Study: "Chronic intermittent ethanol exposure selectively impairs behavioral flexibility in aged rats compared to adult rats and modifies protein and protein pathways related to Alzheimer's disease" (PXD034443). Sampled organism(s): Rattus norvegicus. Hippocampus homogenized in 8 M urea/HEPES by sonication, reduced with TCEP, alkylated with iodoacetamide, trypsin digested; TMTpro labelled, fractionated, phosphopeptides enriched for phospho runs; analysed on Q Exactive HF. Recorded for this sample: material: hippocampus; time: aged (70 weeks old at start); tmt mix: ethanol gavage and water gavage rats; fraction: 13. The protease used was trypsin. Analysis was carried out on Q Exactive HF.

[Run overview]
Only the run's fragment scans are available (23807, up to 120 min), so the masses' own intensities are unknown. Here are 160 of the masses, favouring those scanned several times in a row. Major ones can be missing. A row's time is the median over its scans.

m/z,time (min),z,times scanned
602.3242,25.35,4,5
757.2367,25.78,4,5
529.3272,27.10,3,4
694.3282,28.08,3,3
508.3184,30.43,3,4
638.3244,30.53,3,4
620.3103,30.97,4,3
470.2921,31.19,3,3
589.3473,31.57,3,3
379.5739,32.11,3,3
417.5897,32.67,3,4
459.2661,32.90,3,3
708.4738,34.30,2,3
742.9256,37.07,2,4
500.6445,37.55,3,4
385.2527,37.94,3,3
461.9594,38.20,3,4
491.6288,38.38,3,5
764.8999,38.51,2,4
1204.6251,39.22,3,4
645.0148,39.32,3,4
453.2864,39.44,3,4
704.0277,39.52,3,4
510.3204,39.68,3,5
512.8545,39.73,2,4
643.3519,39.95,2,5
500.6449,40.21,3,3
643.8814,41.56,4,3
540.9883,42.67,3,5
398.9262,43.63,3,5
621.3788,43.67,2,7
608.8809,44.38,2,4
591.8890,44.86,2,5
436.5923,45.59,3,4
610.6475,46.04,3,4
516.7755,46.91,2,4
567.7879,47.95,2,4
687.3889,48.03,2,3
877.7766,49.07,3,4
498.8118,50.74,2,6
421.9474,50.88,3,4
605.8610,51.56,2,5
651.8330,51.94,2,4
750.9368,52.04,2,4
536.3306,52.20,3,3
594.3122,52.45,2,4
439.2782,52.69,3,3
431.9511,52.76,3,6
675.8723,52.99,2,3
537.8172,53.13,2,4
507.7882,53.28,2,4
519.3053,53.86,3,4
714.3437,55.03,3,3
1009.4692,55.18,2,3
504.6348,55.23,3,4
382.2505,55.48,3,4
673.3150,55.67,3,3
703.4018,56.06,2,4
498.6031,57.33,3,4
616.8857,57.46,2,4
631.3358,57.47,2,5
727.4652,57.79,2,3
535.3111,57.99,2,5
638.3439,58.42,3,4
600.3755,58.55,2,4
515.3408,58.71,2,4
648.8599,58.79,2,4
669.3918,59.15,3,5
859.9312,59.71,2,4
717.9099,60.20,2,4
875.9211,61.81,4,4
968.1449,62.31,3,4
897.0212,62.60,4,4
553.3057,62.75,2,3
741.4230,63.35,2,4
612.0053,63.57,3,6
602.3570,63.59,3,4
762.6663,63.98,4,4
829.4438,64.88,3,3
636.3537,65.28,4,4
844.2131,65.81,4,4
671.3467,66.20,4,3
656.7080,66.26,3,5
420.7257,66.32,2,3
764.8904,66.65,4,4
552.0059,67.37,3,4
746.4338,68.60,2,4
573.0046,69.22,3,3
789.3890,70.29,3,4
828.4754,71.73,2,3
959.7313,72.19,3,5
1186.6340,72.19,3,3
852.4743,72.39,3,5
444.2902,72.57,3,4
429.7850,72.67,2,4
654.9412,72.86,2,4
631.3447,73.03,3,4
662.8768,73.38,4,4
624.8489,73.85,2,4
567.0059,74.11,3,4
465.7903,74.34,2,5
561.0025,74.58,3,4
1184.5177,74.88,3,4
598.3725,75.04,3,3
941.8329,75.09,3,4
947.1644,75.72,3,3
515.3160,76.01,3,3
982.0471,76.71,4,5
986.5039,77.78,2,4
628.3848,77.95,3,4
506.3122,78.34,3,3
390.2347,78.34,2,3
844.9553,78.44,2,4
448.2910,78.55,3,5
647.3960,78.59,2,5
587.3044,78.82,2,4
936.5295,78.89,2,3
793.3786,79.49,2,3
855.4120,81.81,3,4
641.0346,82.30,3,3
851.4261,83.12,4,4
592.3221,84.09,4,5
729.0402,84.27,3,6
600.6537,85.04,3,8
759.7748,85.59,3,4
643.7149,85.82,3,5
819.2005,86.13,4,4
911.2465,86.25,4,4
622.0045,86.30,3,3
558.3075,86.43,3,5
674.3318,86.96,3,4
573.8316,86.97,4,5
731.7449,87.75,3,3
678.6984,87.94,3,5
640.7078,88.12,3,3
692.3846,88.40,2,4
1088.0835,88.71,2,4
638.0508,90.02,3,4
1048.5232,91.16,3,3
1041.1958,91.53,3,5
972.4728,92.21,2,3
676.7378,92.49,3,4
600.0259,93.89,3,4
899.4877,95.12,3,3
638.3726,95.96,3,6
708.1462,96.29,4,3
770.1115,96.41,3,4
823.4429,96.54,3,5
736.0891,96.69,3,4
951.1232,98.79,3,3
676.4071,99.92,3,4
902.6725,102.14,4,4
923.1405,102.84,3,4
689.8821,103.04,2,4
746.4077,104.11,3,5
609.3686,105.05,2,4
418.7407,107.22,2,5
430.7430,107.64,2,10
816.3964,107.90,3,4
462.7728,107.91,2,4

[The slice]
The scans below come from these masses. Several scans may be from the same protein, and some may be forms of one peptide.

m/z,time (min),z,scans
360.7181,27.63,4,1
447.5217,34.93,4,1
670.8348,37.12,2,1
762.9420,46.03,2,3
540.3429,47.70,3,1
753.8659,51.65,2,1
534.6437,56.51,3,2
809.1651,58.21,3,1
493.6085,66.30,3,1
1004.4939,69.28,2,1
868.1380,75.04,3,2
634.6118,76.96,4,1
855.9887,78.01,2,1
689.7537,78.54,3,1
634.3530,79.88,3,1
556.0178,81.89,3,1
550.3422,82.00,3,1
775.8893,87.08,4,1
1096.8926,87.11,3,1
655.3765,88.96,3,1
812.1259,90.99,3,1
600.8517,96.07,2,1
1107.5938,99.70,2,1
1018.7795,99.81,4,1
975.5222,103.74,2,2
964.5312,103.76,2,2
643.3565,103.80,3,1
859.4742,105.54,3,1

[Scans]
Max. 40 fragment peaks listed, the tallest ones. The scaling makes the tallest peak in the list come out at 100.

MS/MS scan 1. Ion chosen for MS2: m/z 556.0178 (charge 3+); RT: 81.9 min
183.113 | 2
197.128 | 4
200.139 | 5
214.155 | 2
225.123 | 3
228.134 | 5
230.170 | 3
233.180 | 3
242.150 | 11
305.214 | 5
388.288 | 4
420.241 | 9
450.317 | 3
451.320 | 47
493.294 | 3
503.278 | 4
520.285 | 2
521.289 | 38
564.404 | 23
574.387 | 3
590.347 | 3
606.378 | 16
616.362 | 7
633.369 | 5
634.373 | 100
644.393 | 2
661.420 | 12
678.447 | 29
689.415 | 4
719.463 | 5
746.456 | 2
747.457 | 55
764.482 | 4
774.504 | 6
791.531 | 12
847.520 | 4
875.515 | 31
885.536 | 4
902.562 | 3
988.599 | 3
Top hit: [+304.2071]-DTILQLNLK[+304.2071] [0.99]
Protein: Guanine nucleotide-binding protein subunit alpha-11 (Gna11, Q9JID2) (or a close relative)
Identified fragments: internal-LN-CO 200.139; internal-LQ-CO 214.155; internal-LN 228.134; internal-LQ 242.150; intact tag 305.214; b1 420.241; y1 451.320; a2 493.294; b2-H2O 503.278; b2 521.289; y2 564.404; a3 606.378; b3-H2O 616.362; b3 634.373; y3-NH3 661.420; y3 678.447; a4 719.463; b4 747.457; y4-NH3 774.504; y4 791.531; a5 847.520; b5 875.515; y5-NH3 902.562; b6 988.599

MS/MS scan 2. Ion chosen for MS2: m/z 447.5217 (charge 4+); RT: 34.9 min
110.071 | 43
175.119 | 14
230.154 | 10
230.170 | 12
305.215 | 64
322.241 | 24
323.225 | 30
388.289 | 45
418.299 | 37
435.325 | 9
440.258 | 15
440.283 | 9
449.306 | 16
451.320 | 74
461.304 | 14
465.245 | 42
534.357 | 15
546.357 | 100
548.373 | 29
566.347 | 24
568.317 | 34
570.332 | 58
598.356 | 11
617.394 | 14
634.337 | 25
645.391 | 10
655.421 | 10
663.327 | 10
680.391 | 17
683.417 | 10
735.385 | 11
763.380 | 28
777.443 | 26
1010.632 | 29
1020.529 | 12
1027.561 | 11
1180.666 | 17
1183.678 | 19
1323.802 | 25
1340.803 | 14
Top hit: [+304.2071]-C[+57.0215]IK[+304.2071]PNDK[+304.2071] [0.99]
Protein: Unconventional myosin-Id (Myo1d, Q63357) (or a close relative)
Identified fragments: intact tag 305.215; y1 451.320; b1 465.245; y2 566.347; y3 680.391; y4 777.443; b3 1010.632

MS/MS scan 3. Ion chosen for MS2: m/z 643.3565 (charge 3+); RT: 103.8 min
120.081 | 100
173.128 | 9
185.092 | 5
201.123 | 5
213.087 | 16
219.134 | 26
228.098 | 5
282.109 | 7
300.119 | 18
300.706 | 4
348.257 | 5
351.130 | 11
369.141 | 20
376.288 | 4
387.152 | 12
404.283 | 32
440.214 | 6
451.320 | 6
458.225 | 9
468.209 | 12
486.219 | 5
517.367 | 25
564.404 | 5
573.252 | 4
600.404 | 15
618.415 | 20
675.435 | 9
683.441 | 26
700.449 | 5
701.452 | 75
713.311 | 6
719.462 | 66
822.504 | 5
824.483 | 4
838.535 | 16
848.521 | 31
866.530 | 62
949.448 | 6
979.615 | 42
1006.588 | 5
Top hit: [+304.2071]-VLTTFLPDSSVSGTSL [0.90]
Protein: FRY microtubule binding protein (Fry, A0A096MKB4)
Identified fragments: F immonium 120.081; internal-PD-CO 185.092; y2-H2O 201.123; internal-PD 213.087; y2 219.134; internal-PDS-H2O 282.109; internal-PDS 300.119; a1 376.288; internal-PDSS 387.152; b1 404.283; internal-PDSSV 486.219; b2 517.367; internal-PDSSVS 573.252; b3-H2O 600.404; b3 618.415; b4-H2O 701.452; b4 719.462; a5 838.535; b5-H2O 848.521; b5 866.530; y10 949.448; b6 979.615

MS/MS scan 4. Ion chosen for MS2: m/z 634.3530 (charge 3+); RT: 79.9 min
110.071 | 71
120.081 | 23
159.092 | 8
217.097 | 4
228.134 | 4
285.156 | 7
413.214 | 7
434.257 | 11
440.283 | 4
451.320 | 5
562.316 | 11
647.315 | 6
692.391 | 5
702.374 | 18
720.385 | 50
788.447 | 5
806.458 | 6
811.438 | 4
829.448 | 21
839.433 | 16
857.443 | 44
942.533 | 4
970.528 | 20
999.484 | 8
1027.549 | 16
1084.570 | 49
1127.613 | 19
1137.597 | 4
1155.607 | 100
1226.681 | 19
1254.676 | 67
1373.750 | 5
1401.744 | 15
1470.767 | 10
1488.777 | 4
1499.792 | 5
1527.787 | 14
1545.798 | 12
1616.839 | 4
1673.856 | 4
Top hit: [+304.2071]-EATLSWLANC[+57.0215]K[+304.2071] [0.90]
Protein: FRY microtubule binding protein (Fry, A0A096MKB4)
Identified fragments: W immonium 159.092; b1 434.257; y1 451.320; b5-H2O 788.447; b5 806.458

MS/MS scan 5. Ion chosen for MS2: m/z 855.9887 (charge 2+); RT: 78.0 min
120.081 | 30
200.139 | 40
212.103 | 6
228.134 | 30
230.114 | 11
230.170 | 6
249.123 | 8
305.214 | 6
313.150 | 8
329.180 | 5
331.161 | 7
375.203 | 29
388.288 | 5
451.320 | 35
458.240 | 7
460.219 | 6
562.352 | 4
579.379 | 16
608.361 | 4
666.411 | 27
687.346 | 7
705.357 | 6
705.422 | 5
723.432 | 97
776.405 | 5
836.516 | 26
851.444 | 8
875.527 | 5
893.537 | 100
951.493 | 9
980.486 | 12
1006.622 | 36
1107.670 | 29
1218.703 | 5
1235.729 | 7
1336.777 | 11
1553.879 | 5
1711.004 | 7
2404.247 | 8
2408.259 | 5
Top hit: NLFTQTLGLGSQK[+304.2071] [0.99]
Protein: NAD-dependent protein deacetylase sirtuin-2 (Sirt2, Q5RJQ4)
Identified fragments: F immonium 120.081; a2 200.139; internal-TQ-H2O 212.103; b2 228.134; internal-TQ 230.114; internal-FT 249.123; intact tag 305.214; internal-TQT-H2O 313.150; internal-TQT 331.161; b3 375.203; y1 451.320; b4-H2O 458.240; y2-NH3 562.352; y2 579.379; y3 666.411; b6-H2O 687.346; b6 705.357; y4-H2O 705.422; y4 723.432; y5 836.516; y6-H2O 875.527; y6 893.537; y7 1006.622; y8 1107.670; y9-NH3 1218.703; y9 1235.729; y10 1336.777

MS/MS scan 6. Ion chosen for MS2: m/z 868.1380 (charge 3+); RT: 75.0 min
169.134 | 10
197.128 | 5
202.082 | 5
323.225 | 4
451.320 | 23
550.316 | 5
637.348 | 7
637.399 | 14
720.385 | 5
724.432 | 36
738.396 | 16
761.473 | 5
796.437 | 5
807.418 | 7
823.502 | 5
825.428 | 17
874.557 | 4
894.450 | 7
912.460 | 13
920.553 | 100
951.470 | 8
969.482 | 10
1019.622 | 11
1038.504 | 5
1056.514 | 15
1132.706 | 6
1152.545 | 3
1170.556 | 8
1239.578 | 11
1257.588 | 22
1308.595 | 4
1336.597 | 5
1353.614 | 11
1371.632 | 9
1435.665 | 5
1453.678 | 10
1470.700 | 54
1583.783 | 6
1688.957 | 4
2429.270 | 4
Top hit: [+304.2071]-SASSTSSGSNSNVLVPVSWK[+304.2071] [0.99]
Protein: FRY microtubule binding protein (Fry, A0A096MKB4)
Identified fragments: internal-VP-CO 169.134; internal-VP 197.128; internal-SN 202.082; y1 451.320; b3 550.316; b4 637.348; y2 637.399; b5-H2O 720.385; y3 724.432; b5 738.396; b6-H2O 807.418; y4 823.502; b6 825.428; b7-H2O 894.450; b7 912.460; y5 920.553; b8-H2O 951.470; b8 969.482; y6 1019.622; b9-H2O 1038.504; b9 1056.514; y7 1132.706; b10-H2O 1152.545; b10 1170.556; b11-H2O 1239.578; b11 1257.588; b12-H2O 1353.614; b12 1371.632; b13-NH3 1453.678; b13 1470.700; b14 1583.783

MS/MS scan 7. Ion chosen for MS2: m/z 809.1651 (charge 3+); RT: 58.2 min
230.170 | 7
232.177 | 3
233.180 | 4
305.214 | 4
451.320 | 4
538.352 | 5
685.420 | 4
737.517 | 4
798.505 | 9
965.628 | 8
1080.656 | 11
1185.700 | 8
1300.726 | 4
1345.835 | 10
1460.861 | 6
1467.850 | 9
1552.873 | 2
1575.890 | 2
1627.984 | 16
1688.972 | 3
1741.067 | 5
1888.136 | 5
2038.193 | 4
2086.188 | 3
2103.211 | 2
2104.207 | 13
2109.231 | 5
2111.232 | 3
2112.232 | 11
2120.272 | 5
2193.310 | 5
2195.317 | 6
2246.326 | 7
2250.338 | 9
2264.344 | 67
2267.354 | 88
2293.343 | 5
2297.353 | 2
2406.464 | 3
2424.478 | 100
Top hit: [+304.2071]-K[+304.2071]LDDK[+304.2071]DLFSK[+304.2071] [0.99]
Protein: Copine-7 (Cpne7, H1UBN0)
Identified fragments: intact tag 305.214; y1 451.320; y2 538.352; y3 685.420; b1 737.517; y4 798.505; b3 965.628; b4 1080.656; y6 1345.835; y7 1460.861; y8 1575.890; b6 1627.984; y9 1688.972; b7 1741.067; b8 1888.136

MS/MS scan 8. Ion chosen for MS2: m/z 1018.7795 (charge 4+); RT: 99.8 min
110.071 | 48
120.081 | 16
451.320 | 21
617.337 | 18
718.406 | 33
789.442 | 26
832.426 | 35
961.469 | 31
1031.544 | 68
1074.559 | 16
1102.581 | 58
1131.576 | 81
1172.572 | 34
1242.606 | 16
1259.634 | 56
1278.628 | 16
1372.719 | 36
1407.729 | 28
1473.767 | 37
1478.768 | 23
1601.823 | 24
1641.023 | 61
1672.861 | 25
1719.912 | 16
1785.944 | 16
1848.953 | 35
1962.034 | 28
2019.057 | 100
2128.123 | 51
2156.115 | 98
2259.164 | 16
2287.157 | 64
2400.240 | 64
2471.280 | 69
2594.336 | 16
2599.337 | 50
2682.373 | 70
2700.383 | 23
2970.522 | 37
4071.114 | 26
Top hit: [+304.2071]-GLQDAGQGAPAHAGLAELGHMLAQTLQGLESQGINTGR [0.99]
Protein: Pre-B-cell leukemia transcription factor-interacting protein 1 (Pbxip1, A2VD12)
Identified fragments: H immonium 110.071; y6 617.337; b4 718.406; b5 789.442; y8 832.426; y9 961.469; b8 1031.544; y10 1074.559; b9 1102.581; y11 1131.576; y12-NH3 1242.606; y12 1259.634; y13 1372.719; b12 1407.729; y14 1473.767; b13 1478.768; y15 1601.823; y16 1672.861; b16 1719.912; y17 1785.944; b17 1848.953; b18 1962.034; b19 2019.057; a20 2128.123; b20 2156.115; a21 2259.164; b21 2287.157; b22 2400.240; b23 2471.280; y25 2594.336; b24 2599.337; b25-H2O 2682.373; b25 2700.383; y29 2970.522

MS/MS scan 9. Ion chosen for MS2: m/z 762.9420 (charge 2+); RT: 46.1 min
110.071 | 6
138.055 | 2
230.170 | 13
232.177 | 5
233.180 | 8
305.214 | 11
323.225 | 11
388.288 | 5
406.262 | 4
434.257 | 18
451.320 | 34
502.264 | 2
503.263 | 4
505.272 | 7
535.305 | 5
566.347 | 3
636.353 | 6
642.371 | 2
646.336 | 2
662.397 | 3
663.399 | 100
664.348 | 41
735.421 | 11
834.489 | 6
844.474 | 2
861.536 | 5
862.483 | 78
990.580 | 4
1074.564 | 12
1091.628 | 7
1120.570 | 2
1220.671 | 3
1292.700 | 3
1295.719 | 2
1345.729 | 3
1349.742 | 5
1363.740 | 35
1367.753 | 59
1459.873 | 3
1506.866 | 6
Top hit: [+304.2071]-ETEVVPDK[+304.2071] [0.99]
Protein: Trophoblast glycoprotein (Tpbg, Q5PQV5)
Identified fragments: intact tag 305.214; a1 406.262; b1 434.257; y1 451.320; b2 535.305; y2 566.347; a3 636.353; b3-H2O 646.336; y3 663.399; b3 664.348; a5 834.489; b5-H2O 844.474; y5 861.536; b5 862.483; y6 990.580; b7 1074.564; y7 1091.628

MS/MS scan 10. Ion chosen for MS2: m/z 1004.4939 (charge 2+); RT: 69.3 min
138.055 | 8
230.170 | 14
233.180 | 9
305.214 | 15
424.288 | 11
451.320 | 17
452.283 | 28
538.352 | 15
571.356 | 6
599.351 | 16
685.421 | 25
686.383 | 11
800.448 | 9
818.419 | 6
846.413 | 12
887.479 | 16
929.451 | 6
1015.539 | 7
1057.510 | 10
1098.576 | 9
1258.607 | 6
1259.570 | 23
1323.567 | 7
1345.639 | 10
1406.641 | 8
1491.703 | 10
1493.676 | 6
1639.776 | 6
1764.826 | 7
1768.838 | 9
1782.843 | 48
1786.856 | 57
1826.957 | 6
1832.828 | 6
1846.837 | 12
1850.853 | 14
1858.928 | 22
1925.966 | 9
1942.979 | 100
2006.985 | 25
Top hit: [+304.2071]-FFSC[+57.0215]M[+15.9949]QSDFSK[+304.2071] [0.99]
Protein: NAD-dependent protein deacetylase sirtuin-2 (Sirt2, Q5RJQ4)
Identified fragments: intact tag 305.214; a1 424.288; y1 451.320; b1 452.283; y2 538.352; a2 571.356; b2 599.351; y3 685.421; b3 686.383; y4 800.448; a4 818.419; b4 846.413; y5 887.479; b5-CH4SO 929.451; y6 1015.539; b6-CH4SO 1057.510; y7-CH4SO 1098.576; y8-CH4SO 1258.607; b8-CH4SO 1259.570; b8 1323.567; y9-CH4SO 1345.639; b9-CH4SO 1406.641; b10-CH4SO 1493.676

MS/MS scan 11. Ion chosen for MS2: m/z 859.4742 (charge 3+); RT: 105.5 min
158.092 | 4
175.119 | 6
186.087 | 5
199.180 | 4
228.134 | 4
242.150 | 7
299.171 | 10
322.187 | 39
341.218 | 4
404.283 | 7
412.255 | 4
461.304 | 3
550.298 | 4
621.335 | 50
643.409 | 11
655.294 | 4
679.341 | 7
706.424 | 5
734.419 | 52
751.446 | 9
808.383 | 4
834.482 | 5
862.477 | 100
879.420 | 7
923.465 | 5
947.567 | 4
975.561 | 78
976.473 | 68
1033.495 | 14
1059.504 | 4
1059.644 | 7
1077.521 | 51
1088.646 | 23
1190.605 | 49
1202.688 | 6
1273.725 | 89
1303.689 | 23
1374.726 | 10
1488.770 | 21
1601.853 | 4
Top hit: [+304.2071]-VGC[+57.0215]LQLINALITPAEELDFR [0.99]
Protein: Protein diaphanous homolog 1 (Diaph1, F1M775)
Identified fragments: y1-NH3 158.092; y1 175.119; internal-NA 186.087; internal-IN 228.134; internal-LQ 242.150; internal-INA 299.171; y2 322.187; internal-LIN 341.218; b1 404.283; internal-LINA 412.255; b2 461.304; y4 550.298; b3 621.335; internal-PAEELD 655.294; y5 679.341; a4 706.424; b4 734.419; y6 808.383; a5 834.482; b5 862.477; y7 879.420; a6 947.567; b6 975.561; y8 976.473; y9-H2O 1059.504; y9 1077.521; b7 1088.646; y10 1190.605; b8 1202.688; b9 1273.725; y11 1303.689; y12 1374.726; y13 1488.770; y14 1601.853

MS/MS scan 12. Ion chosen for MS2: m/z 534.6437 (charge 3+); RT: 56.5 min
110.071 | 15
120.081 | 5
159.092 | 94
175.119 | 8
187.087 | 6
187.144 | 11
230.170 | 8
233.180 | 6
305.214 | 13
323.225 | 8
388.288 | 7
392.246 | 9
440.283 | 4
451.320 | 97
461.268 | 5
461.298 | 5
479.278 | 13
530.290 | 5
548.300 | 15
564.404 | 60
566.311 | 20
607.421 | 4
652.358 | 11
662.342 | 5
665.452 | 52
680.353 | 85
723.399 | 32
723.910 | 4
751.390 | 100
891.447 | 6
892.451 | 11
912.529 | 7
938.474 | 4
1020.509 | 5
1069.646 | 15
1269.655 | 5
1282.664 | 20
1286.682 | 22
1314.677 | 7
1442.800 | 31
Top hit: [+304.2071]-SSSNAWTLK[+304.2071] [0.99]
Protein: Phosphoinositide 3-kinase regulatory subunit 4 (Pik3r4, P0C0R5)
Identified fragments: W immonium 159.092; intact tag 305.214; b1 392.246; y1 451.320; b2-H2O 461.268; b2 479.278; b3-H2O 548.300; y2 564.404; b3 566.311; a4 652.358; b4-H2O 662.342; y3 665.452; b4 680.353; a5 723.399; b5 751.390; b7-H2O 1020.509

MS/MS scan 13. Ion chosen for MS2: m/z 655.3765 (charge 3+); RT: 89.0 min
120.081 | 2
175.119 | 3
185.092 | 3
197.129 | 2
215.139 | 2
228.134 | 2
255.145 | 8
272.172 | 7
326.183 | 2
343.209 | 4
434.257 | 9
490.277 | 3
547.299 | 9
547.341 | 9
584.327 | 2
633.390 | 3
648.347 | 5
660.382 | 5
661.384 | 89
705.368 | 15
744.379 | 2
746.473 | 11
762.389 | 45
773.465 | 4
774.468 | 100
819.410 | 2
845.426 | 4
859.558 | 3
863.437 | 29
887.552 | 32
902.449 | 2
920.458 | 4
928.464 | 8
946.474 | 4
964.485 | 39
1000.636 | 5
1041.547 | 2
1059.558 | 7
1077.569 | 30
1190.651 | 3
Top hit: [+304.2071]-ELNLILTTGGTGFAPR [0.99]
Protein: Gephyrin (Gphn, Q03555)
Identified fragments: F immonium 120.081; y1 175.119; internal-LT-H2O 197.129; internal-LT 215.139; internal-LN 228.134; y2-NH3 255.145; y2 272.172; y3-NH3 326.183; y3 343.209; b1 434.257; y4 490.277; y5 547.299; b2 547.341; a3 633.390; y6 648.347; b3 661.384; y7 705.368; y8-H2O 744.379; a4 746.473; y8 762.389; b4 774.468; y9-H2O 845.426; a5 859.558; y9 863.437; b5 887.552; y10-H2O 946.474; y10 964.485; b6 1000.636; y11-H2O 1059.558; y11 1077.569; y12 1190.651

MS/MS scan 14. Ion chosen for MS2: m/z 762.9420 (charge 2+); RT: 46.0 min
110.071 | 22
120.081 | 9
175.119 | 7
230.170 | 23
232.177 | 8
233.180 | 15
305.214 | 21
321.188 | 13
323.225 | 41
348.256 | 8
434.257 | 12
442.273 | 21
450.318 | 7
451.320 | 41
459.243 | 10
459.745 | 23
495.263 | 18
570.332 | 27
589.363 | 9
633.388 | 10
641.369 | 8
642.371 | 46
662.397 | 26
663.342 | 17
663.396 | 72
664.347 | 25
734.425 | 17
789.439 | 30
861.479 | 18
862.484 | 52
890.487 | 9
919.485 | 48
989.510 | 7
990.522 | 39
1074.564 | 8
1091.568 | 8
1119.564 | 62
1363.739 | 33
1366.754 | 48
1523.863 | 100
Same precursor as scan 9 and at about the same time. Recurring here: scan 9's b1, b3, b5, b7, y1 and y3.
Top hit: [+304.2071]-ETEVVPDK[+304.2071] [0.80]
Protein: Trophoblast glycoprotein (Tpbg, Q5PQV5), if the peptide is right
Identified fragments: intact tag 305.214; b1 434.257; y1 451.320; y3 663.396; b3 664.347; b5 862.484; b7 1074.564

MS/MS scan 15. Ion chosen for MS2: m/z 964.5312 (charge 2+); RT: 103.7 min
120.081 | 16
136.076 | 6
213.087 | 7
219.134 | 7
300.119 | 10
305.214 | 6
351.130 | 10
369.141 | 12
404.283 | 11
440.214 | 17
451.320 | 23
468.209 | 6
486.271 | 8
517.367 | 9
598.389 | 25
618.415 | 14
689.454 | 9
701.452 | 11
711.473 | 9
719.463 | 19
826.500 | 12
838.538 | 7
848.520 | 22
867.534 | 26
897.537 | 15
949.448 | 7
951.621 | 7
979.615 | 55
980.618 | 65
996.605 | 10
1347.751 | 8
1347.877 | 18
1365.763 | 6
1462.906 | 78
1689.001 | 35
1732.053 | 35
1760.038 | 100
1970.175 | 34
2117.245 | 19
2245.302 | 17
The same neutral mass as scan 3, at another charge and at about the same time. The peaks in common include scan 3's b1, b2, b3, b4, b6, y2 and y10.
Top hit: [+304.2071]-VLTTFLPDSSVSGTSL [0.90]
Protein: FRY microtubule binding protein (Fry, A0A096MKB4)
Identified fragments: F immonium 120.081; y2 219.134; internal-PDS 300.119; intact tag 305.214; b1 404.283; b2 517.367; b3 618.415; b4-H2O 701.452; b4 719.463; b5-H2O 848.520; y10 949.448; a6 951.621; b6 979.615; b6 iso1 980.618; b10-H2O 1347.751; b10 1365.763

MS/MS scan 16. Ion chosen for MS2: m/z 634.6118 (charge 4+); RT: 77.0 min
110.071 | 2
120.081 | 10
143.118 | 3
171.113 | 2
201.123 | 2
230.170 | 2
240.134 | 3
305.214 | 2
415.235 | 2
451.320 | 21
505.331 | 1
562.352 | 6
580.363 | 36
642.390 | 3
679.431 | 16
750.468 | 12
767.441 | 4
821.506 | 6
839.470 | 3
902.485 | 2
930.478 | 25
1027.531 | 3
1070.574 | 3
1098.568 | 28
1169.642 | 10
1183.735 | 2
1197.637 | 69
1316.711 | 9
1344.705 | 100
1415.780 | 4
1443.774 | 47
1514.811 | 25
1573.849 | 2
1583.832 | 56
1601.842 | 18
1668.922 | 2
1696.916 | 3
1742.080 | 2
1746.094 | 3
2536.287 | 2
Top hit: [+304.2071]-TVHC[+57.0215]QPAVFVASLAAVEK[+304.2071] [0.99]
Protein: Malonyl-CoA-acyl carrier protein transacylase (Mcat, D3ZPF2)
Identified fragments: H immonium 110.071; F immonium 120.081; internal-AV-CO 143.118; internal-AV 171.113; internal-SL 201.123; intact tag 305.214; internal-PAVF 415.235; y1 451.320; b2 505.331; y2-H2O 562.352; y2 580.363; b3 642.390; y3 679.431; y4 750.468; y5 821.506; a5 902.485; b5 930.478; b6 1027.531; a7 1070.574; b7 1098.568; a8 1169.642; b8 1197.637; a9 1316.711; b9 1344.705; a10 1415.780; b10 1443.774; b11 1514.811; a12 1573.849; b12-H2O 1583.832; b12 1601.842; b13-H2O 1696.916

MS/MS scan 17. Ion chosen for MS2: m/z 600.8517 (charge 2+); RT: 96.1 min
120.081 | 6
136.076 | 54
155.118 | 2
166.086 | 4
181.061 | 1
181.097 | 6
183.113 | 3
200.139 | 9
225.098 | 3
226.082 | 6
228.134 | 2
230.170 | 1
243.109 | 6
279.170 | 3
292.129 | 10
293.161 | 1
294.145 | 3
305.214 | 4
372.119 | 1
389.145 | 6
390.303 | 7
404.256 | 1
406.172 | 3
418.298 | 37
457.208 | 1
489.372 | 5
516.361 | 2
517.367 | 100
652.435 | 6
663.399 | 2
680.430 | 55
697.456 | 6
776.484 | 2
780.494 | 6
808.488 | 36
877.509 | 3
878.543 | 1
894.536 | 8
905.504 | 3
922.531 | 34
Top hit: [+304.2071]-LVYQNIF [0.98]
Protein: Guanine nucleotide-binding protein subunit alpha-11 (Gna11, Q9JID2) (or a close relative)
Identified fragments: F immonium 120.081; Y immonium 136.076; y1 166.086; internal-NI-CO 200.139; internal-NI 228.134; internal-QN 243.109; y2 279.170; internal-YQ 292.129; intact tag 305.214; a1 390.303; internal-YQN 406.172; b1 418.298; a2 489.372; b2 517.367; a3 652.435; b3 680.430; a4 780.494; b4 808.488; a5 894.536; b5-NH3 905.504; b5 922.531

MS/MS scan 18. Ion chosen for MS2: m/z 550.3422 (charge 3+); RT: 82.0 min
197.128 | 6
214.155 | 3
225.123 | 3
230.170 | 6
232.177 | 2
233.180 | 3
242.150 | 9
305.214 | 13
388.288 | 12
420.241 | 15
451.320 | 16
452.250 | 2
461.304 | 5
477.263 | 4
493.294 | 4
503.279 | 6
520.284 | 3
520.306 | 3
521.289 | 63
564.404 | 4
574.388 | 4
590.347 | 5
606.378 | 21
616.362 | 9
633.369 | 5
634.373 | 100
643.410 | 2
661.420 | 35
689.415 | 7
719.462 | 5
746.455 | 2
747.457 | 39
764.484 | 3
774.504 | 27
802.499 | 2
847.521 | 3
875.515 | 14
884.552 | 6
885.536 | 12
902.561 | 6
Compared with scan 1, the neutral mass is about 17.03 Da lighter. The peaks in common include that scan's b1, b2, b3, b4, b5, y1 and y2. Shifted by that mass: scan 1's y3 to 661.420, y4 to 774.504.
Top hit: [+304.2071]-DTILQLN[-17.0265]LK[+304.2071] [0.75]
Protein: Guanine nucleotide-binding protein subunit alpha-11 (Gna11, Q9JID2) (or a close relative), if the peptide is right
Identified fragments: internal-LQ-CO 214.155; internal-LQ 242.150; intact tag 305.214; b1 420.241; y1 451.320; internal-LQLN[-17.0265] 452.250; a2 493.294; b2-H2O 503.279; b2 521.289; y2 564.404; a3 606.378; b3-H2O 616.362; b3 634.373; y3-H2O 643.410; y3 661.420; a4 719.462; b4 747.457; y4 774.504; a5 847.521; b5 875.515; y5-NH3 885.536; y5 902.561

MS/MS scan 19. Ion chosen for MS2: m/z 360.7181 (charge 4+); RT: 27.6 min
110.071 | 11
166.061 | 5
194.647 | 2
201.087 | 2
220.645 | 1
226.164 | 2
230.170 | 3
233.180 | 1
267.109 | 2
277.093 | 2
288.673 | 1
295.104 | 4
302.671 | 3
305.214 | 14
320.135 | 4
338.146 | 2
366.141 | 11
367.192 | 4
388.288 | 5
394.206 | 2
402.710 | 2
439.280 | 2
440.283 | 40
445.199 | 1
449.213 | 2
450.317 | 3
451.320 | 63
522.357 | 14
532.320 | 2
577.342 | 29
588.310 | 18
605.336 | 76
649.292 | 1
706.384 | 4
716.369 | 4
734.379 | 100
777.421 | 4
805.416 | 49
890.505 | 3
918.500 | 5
Top hit: [+304.2071]-YHEALAK[+304.2071] [0.95]
Protein: Superoxide dismutase [Mn], mitochondrial (Sod2, P07895)
Identified fragments: H immonium 110.071; internal-EA 201.087; y1++ 226.164; internal-HE 267.109; intact tag 305.214; internal-HEA-H2O 320.135; internal-HEA 338.146; b4-H2O++ 394.206; a1 440.283; y1 451.320; y2 522.357; a2 577.342; b2 605.336; a3 706.384; b3-H2O 716.369; b3 734.379; a4 777.421; b4 805.416; a5 890.505; b5 918.500

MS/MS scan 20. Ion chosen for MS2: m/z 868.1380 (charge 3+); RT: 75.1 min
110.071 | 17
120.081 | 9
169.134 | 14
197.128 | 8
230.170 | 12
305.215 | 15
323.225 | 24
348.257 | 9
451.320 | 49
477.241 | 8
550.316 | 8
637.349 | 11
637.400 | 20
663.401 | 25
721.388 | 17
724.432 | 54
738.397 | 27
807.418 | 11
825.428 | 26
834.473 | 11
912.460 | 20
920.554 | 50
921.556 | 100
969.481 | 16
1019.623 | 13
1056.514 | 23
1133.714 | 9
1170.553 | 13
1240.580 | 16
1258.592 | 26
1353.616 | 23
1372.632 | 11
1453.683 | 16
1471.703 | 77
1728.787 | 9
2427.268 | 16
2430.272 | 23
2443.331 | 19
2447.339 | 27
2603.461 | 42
Same precursor as scan 6 and at about the same time. Shared peaks include that scan's b8, b9, b10, y1, y2, y3, y5 and y6.
Top hit: [+304.2071]-SASSTSSGSNSNVLVPVSWK[+304.2071] [0.99]
Protein: FRY microtubule binding protein (Fry, A0A096MKB4)
Identified fragments: internal-VP-CO 169.134; internal-VP 197.128; intact tag 305.215; y1 451.320; b3 550.316; b4 637.349; y2 637.400; y3 724.432; b5 738.397; b6-H2O 807.418; b6 825.428; b7 912.460; y5 920.554; b8 969.481; y6 1019.623; b9 1056.514; b10 1170.553; b12-H2O 1353.616; b13-NH3 1453.683

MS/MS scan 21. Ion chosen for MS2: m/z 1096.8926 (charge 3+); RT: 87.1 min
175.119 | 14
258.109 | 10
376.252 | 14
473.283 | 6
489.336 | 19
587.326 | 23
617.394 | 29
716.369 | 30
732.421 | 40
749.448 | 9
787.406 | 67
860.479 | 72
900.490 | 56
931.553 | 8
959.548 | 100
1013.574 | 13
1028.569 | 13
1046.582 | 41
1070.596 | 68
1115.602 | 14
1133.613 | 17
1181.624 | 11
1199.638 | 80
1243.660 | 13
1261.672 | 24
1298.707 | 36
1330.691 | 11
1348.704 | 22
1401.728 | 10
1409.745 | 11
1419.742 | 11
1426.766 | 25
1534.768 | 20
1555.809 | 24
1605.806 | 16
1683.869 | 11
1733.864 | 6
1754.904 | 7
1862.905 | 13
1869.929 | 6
Top hit: [+304.2071]-ALQDQVSSQSADAQEQVEGLLAENNALR [0.99]
Protein: GRIP1-associated protein 1 (Gripap1, Q9JHZ4)
Identified fragments: y1 175.119; internal-QE 258.109; b1 376.252; y4 473.283; b2 489.336; y5 587.326; b3 617.394; y6 716.369; b4 732.421; y7 787.406; b5 860.479; y8 900.490; a6 931.553; b6 959.548; y9 1013.574; b7-H2O 1028.569; b7 1046.582; y10 1070.596; b8-H2O 1115.602; b8 1133.613; y11-H2O 1181.624; y11 1199.638; b9-H2O 1243.660; b9 1261.672; y12 1298.707; b10-H2O 1330.691; b10 1348.704; b11-H2O 1401.728; y13-NH3 1409.745; b11 1419.742; y13 1426.766; b12 1534.768; y14 1555.809; b13 1605.806; y15 1683.869; b14 1733.864; y16 1754.904; b15 1862.905; y17 1869.929

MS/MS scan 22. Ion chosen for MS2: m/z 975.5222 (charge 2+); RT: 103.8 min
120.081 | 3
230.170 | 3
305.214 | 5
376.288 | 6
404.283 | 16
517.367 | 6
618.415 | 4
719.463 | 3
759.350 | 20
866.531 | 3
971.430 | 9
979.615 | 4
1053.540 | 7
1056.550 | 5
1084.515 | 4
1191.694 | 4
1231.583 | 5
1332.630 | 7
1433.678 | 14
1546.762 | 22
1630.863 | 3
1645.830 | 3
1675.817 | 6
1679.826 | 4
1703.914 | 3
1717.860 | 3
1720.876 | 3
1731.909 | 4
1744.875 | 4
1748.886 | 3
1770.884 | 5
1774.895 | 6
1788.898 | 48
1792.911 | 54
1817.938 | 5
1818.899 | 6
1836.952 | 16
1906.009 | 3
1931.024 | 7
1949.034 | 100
Top hit: not identified

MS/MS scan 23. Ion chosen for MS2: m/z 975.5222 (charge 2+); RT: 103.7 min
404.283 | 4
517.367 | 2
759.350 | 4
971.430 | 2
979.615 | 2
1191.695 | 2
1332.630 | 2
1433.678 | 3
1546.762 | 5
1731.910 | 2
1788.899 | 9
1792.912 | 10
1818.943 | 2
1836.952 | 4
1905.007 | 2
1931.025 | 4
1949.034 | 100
Top hit: unidentified

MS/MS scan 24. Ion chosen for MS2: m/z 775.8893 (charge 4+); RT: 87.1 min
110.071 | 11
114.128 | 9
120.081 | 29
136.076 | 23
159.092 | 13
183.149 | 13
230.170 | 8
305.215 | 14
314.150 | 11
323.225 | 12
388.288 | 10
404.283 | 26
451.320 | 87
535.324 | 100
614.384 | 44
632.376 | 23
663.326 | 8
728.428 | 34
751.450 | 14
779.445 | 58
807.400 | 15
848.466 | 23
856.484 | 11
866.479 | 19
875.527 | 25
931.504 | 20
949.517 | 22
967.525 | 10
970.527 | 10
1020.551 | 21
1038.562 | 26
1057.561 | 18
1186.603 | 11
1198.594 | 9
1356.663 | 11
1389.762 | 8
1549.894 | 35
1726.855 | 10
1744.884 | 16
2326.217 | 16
Top hit: [+304.2071]-VMPFSTAC[+57.0215]GTPLSNFESNQNYK[+304.2071] [0.99]
Protein: Isoleucine--tRNA ligase, cytoplasmic (Iars1, F1LS86)
Identified fragments: F immonium 120.081; Y immonium 136.076; intact tag 305.215; b1 404.283; y1 451.320; b2 535.324; y2 614.384; b3 632.376; y3 728.428; a4 751.450; b4 779.445; b5-H2O 848.466; y4 856.484; b5 866.479; b6-H2O 949.517; b6 967.525; y5 970.527; b7-H2O 1020.551; b7 1038.562; y6 1057.561; y7 1186.603; b8 1198.594; b10 1356.663; y12 1744.884

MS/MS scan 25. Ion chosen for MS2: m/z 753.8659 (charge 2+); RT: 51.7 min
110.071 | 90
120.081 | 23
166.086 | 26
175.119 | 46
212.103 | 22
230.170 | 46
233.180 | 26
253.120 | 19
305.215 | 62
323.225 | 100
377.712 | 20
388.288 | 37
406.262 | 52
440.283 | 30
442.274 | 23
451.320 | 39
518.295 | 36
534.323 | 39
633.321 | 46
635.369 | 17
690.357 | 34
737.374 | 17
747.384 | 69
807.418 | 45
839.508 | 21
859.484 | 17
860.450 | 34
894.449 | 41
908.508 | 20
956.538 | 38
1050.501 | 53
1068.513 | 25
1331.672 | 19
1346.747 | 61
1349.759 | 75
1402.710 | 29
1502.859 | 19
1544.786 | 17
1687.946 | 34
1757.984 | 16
Top hit: [+304.2071]-TQTGDSSSVSSF [0.99]
Protein: GRIP1-associated protein 1 (Gripap1, Q9JHZ4)
Identified fragments: F immonium 120.081; y1 166.086; y2 253.120; intact tag 305.215; b1 406.262; b2 534.323; b3 635.369; b5 807.418; b6 894.449; b8-H2O 1050.501; b8 1068.513

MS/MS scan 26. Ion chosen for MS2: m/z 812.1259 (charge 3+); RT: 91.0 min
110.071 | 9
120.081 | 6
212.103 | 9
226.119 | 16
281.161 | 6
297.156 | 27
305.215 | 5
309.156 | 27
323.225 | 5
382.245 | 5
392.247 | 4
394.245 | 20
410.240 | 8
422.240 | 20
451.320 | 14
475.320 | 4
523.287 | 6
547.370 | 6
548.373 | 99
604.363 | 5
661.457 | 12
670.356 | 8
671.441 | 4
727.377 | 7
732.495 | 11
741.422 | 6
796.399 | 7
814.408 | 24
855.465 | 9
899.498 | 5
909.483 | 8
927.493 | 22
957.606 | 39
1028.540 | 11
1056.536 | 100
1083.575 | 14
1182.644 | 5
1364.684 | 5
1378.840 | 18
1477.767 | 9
Top hit: [+304.2071]-SMFGSLEPPNIPQALPK[+304.2071] [0.99]
Protein: Phosphoinositide 3-kinase regulatory subunit 4 (Pik3r4, P0C0R5)
Identified fragments: F immonium 120.081; internal-PN 212.103; internal-PQ 226.119; internal-PQA 297.156; intact tag 305.215; internal-PPN 309.156; b1 392.247; internal-IPQA 410.240; internal-PPNI 422.240; y1 451.320; b2 523.287; y2 548.373; y3 661.457; b3 670.356; b4 727.377; y4 732.495; b5-H2O 796.399; b5 814.408; a6 899.498; b6-H2O 909.483; b6 927.493; y6 957.606; a7 1028.540; b7 1056.536; b10 1364.684; y10 1378.840; b11 1477.767

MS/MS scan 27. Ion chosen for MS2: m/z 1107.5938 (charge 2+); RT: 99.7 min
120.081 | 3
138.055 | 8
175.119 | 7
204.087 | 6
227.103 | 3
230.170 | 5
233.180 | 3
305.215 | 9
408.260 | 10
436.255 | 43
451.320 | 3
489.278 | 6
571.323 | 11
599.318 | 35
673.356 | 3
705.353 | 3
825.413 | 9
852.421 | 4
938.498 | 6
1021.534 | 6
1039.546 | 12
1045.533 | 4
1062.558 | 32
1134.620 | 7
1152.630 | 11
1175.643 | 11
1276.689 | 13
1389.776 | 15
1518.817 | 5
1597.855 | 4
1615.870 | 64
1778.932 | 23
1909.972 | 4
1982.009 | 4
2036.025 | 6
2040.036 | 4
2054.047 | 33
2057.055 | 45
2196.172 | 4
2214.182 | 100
Top hit: [+304.2071]-MYPELTLPLFSEVSQR [0.99]
Protein: FRY microtubule binding protein (Fry, A0A096MKB4)
Identified fragments: F immonium 120.081; y1 175.119; internal-PE 227.103; intact tag 305.215; a1 408.260; b1 436.255; y4 489.278; a2 571.323; b2 599.318; internal-PLFSEV 673.356; y6 705.353; b4 825.413; y7 852.421; b5 938.498; b6-H2O 1021.534; b6 1039.546; y9-NH3 1045.533; y9 1062.558; b7-H2O 1134.620; b7 1152.630; y10 1175.643; y11 1276.689; y12 1389.776; y13 1518.817; y14-H2O 1597.855; y14 1615.870; y15 1778.932; parent 2214.182

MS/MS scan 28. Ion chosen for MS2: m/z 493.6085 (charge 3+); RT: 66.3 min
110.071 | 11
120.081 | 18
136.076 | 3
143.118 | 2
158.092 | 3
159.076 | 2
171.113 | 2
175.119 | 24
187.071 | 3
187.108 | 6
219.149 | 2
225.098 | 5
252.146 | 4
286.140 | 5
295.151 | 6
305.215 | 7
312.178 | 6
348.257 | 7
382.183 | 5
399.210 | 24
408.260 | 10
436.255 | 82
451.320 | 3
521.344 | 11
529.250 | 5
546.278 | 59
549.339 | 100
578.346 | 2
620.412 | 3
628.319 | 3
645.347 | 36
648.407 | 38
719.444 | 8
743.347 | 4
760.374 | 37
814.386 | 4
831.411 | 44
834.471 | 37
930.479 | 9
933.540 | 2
Top hit: [+304.2071]-MIVADVFSHR [0.99]
Protein: ubiquitinyl hydrolase 1 (Usp11, A0A8L2QN44)
Identified fragments: H immonium 110.071; F immonium 120.081; internal-VA-CO 143.118; y1-NH3 158.092; internal-AD-CO 159.076; internal-VA 171.113; y1 175.119; internal-AD 187.071; internal-SH 225.098; internal-VAD 286.140; y2-NH3 295.151; intact tag 305.215; y2 312.178; y3-NH3 382.183; y3 399.210; a1 408.260; b1 436.255; a2 521.344; y4-NH3 529.250; y4 546.278; b2 549.339; a3 620.412; y5-NH3 628.319; y5 645.347; b3 648.407; b4 719.444; y6-NH3 743.347; y6 760.374; y7-NH3 814.386; y7 831.411; b5 834.471; y8 930.479; b6 933.540

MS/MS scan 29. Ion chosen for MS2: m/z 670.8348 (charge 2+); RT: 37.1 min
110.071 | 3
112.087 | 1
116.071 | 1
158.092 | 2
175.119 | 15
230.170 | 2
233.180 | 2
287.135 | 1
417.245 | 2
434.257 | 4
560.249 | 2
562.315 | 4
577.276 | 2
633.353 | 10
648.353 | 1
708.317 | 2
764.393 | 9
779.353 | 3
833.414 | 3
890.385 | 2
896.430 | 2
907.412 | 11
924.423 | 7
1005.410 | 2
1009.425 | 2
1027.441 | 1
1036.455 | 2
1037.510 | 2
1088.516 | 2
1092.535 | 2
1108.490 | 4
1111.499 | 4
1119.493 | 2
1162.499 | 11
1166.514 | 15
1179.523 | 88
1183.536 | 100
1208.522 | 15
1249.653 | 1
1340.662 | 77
Top hit: [+304.2071]-EQAMC[+57.0215]LER [0.99]
Protein: Pituitary adenylate cyclase-activating polypeptide type I receptor (Adcyap1r1, P32215)
Identified fragments: R-NH3 immonium 112.087; y1-NH3 158.092; y1 175.119; y2-NH3 287.135; y3 417.245; b1 434.257; y4-NH3 560.249; b2 562.315; y4 577.276; b3 633.353; y5 708.317; b4 764.393; y6 779.353; y7-NH3 890.385; a5 896.430; y7 907.412; b5 924.423; b6 1037.510; parent 1340.662

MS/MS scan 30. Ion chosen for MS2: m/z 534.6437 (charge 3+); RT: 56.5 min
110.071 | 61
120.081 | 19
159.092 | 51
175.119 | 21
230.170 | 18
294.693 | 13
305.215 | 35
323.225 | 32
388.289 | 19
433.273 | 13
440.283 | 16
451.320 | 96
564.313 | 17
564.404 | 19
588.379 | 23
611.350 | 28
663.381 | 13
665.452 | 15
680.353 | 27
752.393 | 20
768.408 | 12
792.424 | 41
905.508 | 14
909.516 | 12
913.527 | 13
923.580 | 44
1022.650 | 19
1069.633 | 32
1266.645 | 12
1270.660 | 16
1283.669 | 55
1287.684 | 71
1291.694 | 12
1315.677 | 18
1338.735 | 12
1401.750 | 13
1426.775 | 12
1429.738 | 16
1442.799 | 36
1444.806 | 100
Same precursor as scan 12 and at about the same time. The peaks in common include that scan's b4, y1, y2 and y3.
Top hit: [+304.2071]-SSSNAWTLK[+304.2071] [0.95]
Protein: Phosphoinositide 3-kinase regulatory subunit 4 (Pik3r4, P0C0R5)
Identified fragments: W immonium 159.092; intact tag 305.215; y1 451.320; y2 564.404; y3 665.452; b4 680.353

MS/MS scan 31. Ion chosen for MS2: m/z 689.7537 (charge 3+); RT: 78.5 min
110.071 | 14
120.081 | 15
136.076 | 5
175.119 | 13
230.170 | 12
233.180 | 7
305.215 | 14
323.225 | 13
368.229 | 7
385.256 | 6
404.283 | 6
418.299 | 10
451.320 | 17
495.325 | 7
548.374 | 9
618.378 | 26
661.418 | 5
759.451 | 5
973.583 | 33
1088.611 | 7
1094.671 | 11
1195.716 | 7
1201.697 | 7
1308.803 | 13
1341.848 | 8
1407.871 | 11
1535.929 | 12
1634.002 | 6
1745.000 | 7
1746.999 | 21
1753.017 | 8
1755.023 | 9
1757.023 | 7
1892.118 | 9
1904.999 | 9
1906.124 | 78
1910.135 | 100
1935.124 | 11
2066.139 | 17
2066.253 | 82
Top hit: [+304.2071]-EK[+304.2071]LDTLVQFPIR [0.99]
Protein: ubiquitinyl hydrolase 1 (Usp11, A0A8L2QN44)
Identified fragments: F immonium 120.081; y1 175.119; intact tag 305.215; y3-NH3 368.229; y3 385.256; internal-K[+304.2071]LD 661.418; y6 759.451; y8 973.583; y9 1088.611; b4 1094.671; b5 1195.716; y10 1201.697; b6 1308.803; b7 1407.871; b8 1535.929; y11 1634.002

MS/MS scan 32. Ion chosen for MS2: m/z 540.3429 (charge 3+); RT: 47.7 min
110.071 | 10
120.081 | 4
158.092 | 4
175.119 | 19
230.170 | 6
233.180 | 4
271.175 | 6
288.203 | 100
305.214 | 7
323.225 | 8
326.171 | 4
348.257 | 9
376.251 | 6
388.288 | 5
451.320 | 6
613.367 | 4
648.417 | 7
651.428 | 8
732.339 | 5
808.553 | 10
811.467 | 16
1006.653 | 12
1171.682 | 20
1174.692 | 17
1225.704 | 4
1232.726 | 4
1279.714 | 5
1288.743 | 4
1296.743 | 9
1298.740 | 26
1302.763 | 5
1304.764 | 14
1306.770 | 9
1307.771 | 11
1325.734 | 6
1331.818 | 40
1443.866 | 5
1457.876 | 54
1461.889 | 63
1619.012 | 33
Top hit: [+304.2071]-AK[+304.2071]PTPLDLR [0.99]
Protein: GRB2-associated-binding protein 2 (Gab2, Q9EQH1)
Identified fragments: y1-NH3 158.092; y1 175.119; y2-NH3 271.175; y2 288.203; intact tag 305.214; internal-PLD 326.171; a1 348.257; b1 376.251; y5 613.367; b2 808.553; y7 811.467; b4 1006.653; b7 1331.818; parent 1619.012

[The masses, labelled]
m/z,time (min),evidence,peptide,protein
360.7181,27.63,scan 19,[+304.2071]-YHEALAK[+304.2071],Sod2
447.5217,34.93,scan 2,[+304.2071]-C[+57.0215]IK[+304.2071]PNDK[+304.2071],Myo1d (or a close relative)
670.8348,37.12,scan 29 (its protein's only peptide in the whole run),[+304.2071]-EQAMC[+57.0215]LER,Adcyap1r1 (rests on one peptide)
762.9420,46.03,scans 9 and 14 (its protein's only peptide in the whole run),[+304.2071]-ETEVVPDK[+304.2071],Tpbg (rests on one peptide)
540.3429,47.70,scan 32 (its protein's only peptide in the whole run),[+304.2071]-AK[+304.2071]PTPLDLR,Gab2 (rests on one peptide)
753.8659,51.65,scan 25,[+304.2071]-TQTGDSSSVSSF,Gripap1
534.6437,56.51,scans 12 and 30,[+304.2071]-SSSNAWTLK[+304.2071],Pik3r4
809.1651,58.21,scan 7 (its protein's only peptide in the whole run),[+304.2071]-K[+304.2071]LDDK[+304.2071]DLFSK[+304.2071],Cpne7 (rests on one peptide)
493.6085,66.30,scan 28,[+304.2071]-MIVADVFSHR,Usp11
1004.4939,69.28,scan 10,[+304.2071]-FFSC[+57.0215]M[+15.9949]QSDFSK[+304.2071],Sirt2
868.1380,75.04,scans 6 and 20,[+304.2071]-SASSTSSGSNSNVLVPVSWK[+304.2071],Fry
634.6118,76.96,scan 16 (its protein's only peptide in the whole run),[+304.2071]-TVHC[+57.0215]QPAVFVASLAAVEK[+304.2071],Mcat (rests on one peptide)
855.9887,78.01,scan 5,NLFTQTLGLGSQK[+304.2071],Sirt2
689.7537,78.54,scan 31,[+304.2071]-EK[+304.2071]LDTLVQFPIR,Usp11
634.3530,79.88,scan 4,[+304.2071]-EATLSWLANC[+57.0215]K[+304.2071],Fry
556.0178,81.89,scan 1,[+304.2071]-DTILQLNLK[+304.2071],Gna11 (or a close relative)
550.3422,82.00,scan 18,[+304.2071]-DTILQLN[-17.0265]LK[+304.2071] (uncertain),"Gna11 (or a close relative), if the peptide is right"
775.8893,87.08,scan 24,[+304.2071]-VMPFSTAC[+57.0215]GTPLSNFESNQNYK[+304.2071],Iars1
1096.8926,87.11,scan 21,[+304.2071]-ALQDQVSSQSADAQEQVEGLLAENNALR,Gripap1
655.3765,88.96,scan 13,[+304.2071]-ELNLILTTGGTGFAPR,Gphn
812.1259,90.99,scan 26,[+304.2071]-SMFGSLEPPNIPQALPK[+304.2071],Pik3r4
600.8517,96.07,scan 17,[+304.2071]-LVYQNIF,Gna11 (or a close relative)
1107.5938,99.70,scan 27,[+304.2071]-MYPELTLPLFSEVSQR,Fry
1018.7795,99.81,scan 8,[+304.2071]-GLQDAGQGAPAHAGLAELGHMLAQTLQGLESQGINTGR,Pbxip1
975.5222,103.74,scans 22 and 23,unassigned,-
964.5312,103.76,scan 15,[+304.2071]-VLTTFLPDSSVSGTSL,Fry
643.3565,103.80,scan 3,[+304.2071]-VLTTFLPDSSVSGTSL,Fry
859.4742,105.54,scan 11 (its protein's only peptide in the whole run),[+304.2071]-VGC[+57.0215]LQLINALITPAEELDFR,Diaph1 (rests on one peptide)

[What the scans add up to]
- Scans 1 and 17: 2 peptides of Guanine nucleotide-binding protein subunit alpha-11 (Gna11, Q9JID2). These scans cover residues 78-84 and 346-354 of its 359 residues. Each could also come from a close relative. Scan 18 may belong here too.
- Scans 3, 4, 6, 15, 20 and 27: 4 peptides of FRY microtubule binding protein (Fry, A0A096MKB4). These scans cover residues 1373-1388, 2409-2428, 2834-2844 and 3041-3056 of its 3056 residues.
- Scans 5 and 10: 2 peptides of NAD-dependent protein deacetylase sirtuin-2 (Sirt2, Q5RJQ4). These scans cover residues 6-18 and 206-216 of its 350 residues.
- Scans 12, 26 and 30: 2 peptides of Phosphoinositide 3-kinase regulatory subunit 4 (Pik3r4, P0C0R5). These scans cover residues 861-877 and 1128-1136 of its 1358 residues.
- Scans 21 and 25: 2 peptides of GRIP1-associated protein 1 (Gripap1, Q9JHZ4). These scans cover residues 308-335 and 655-666 of its 837 residues.
- Scans 28 and 31: 2 peptides of ubiquitinyl hydrolase 1 (Usp11, A0A8L2QN44). These scans cover residues 983-992 and 1293-1304 of its 1416 residues.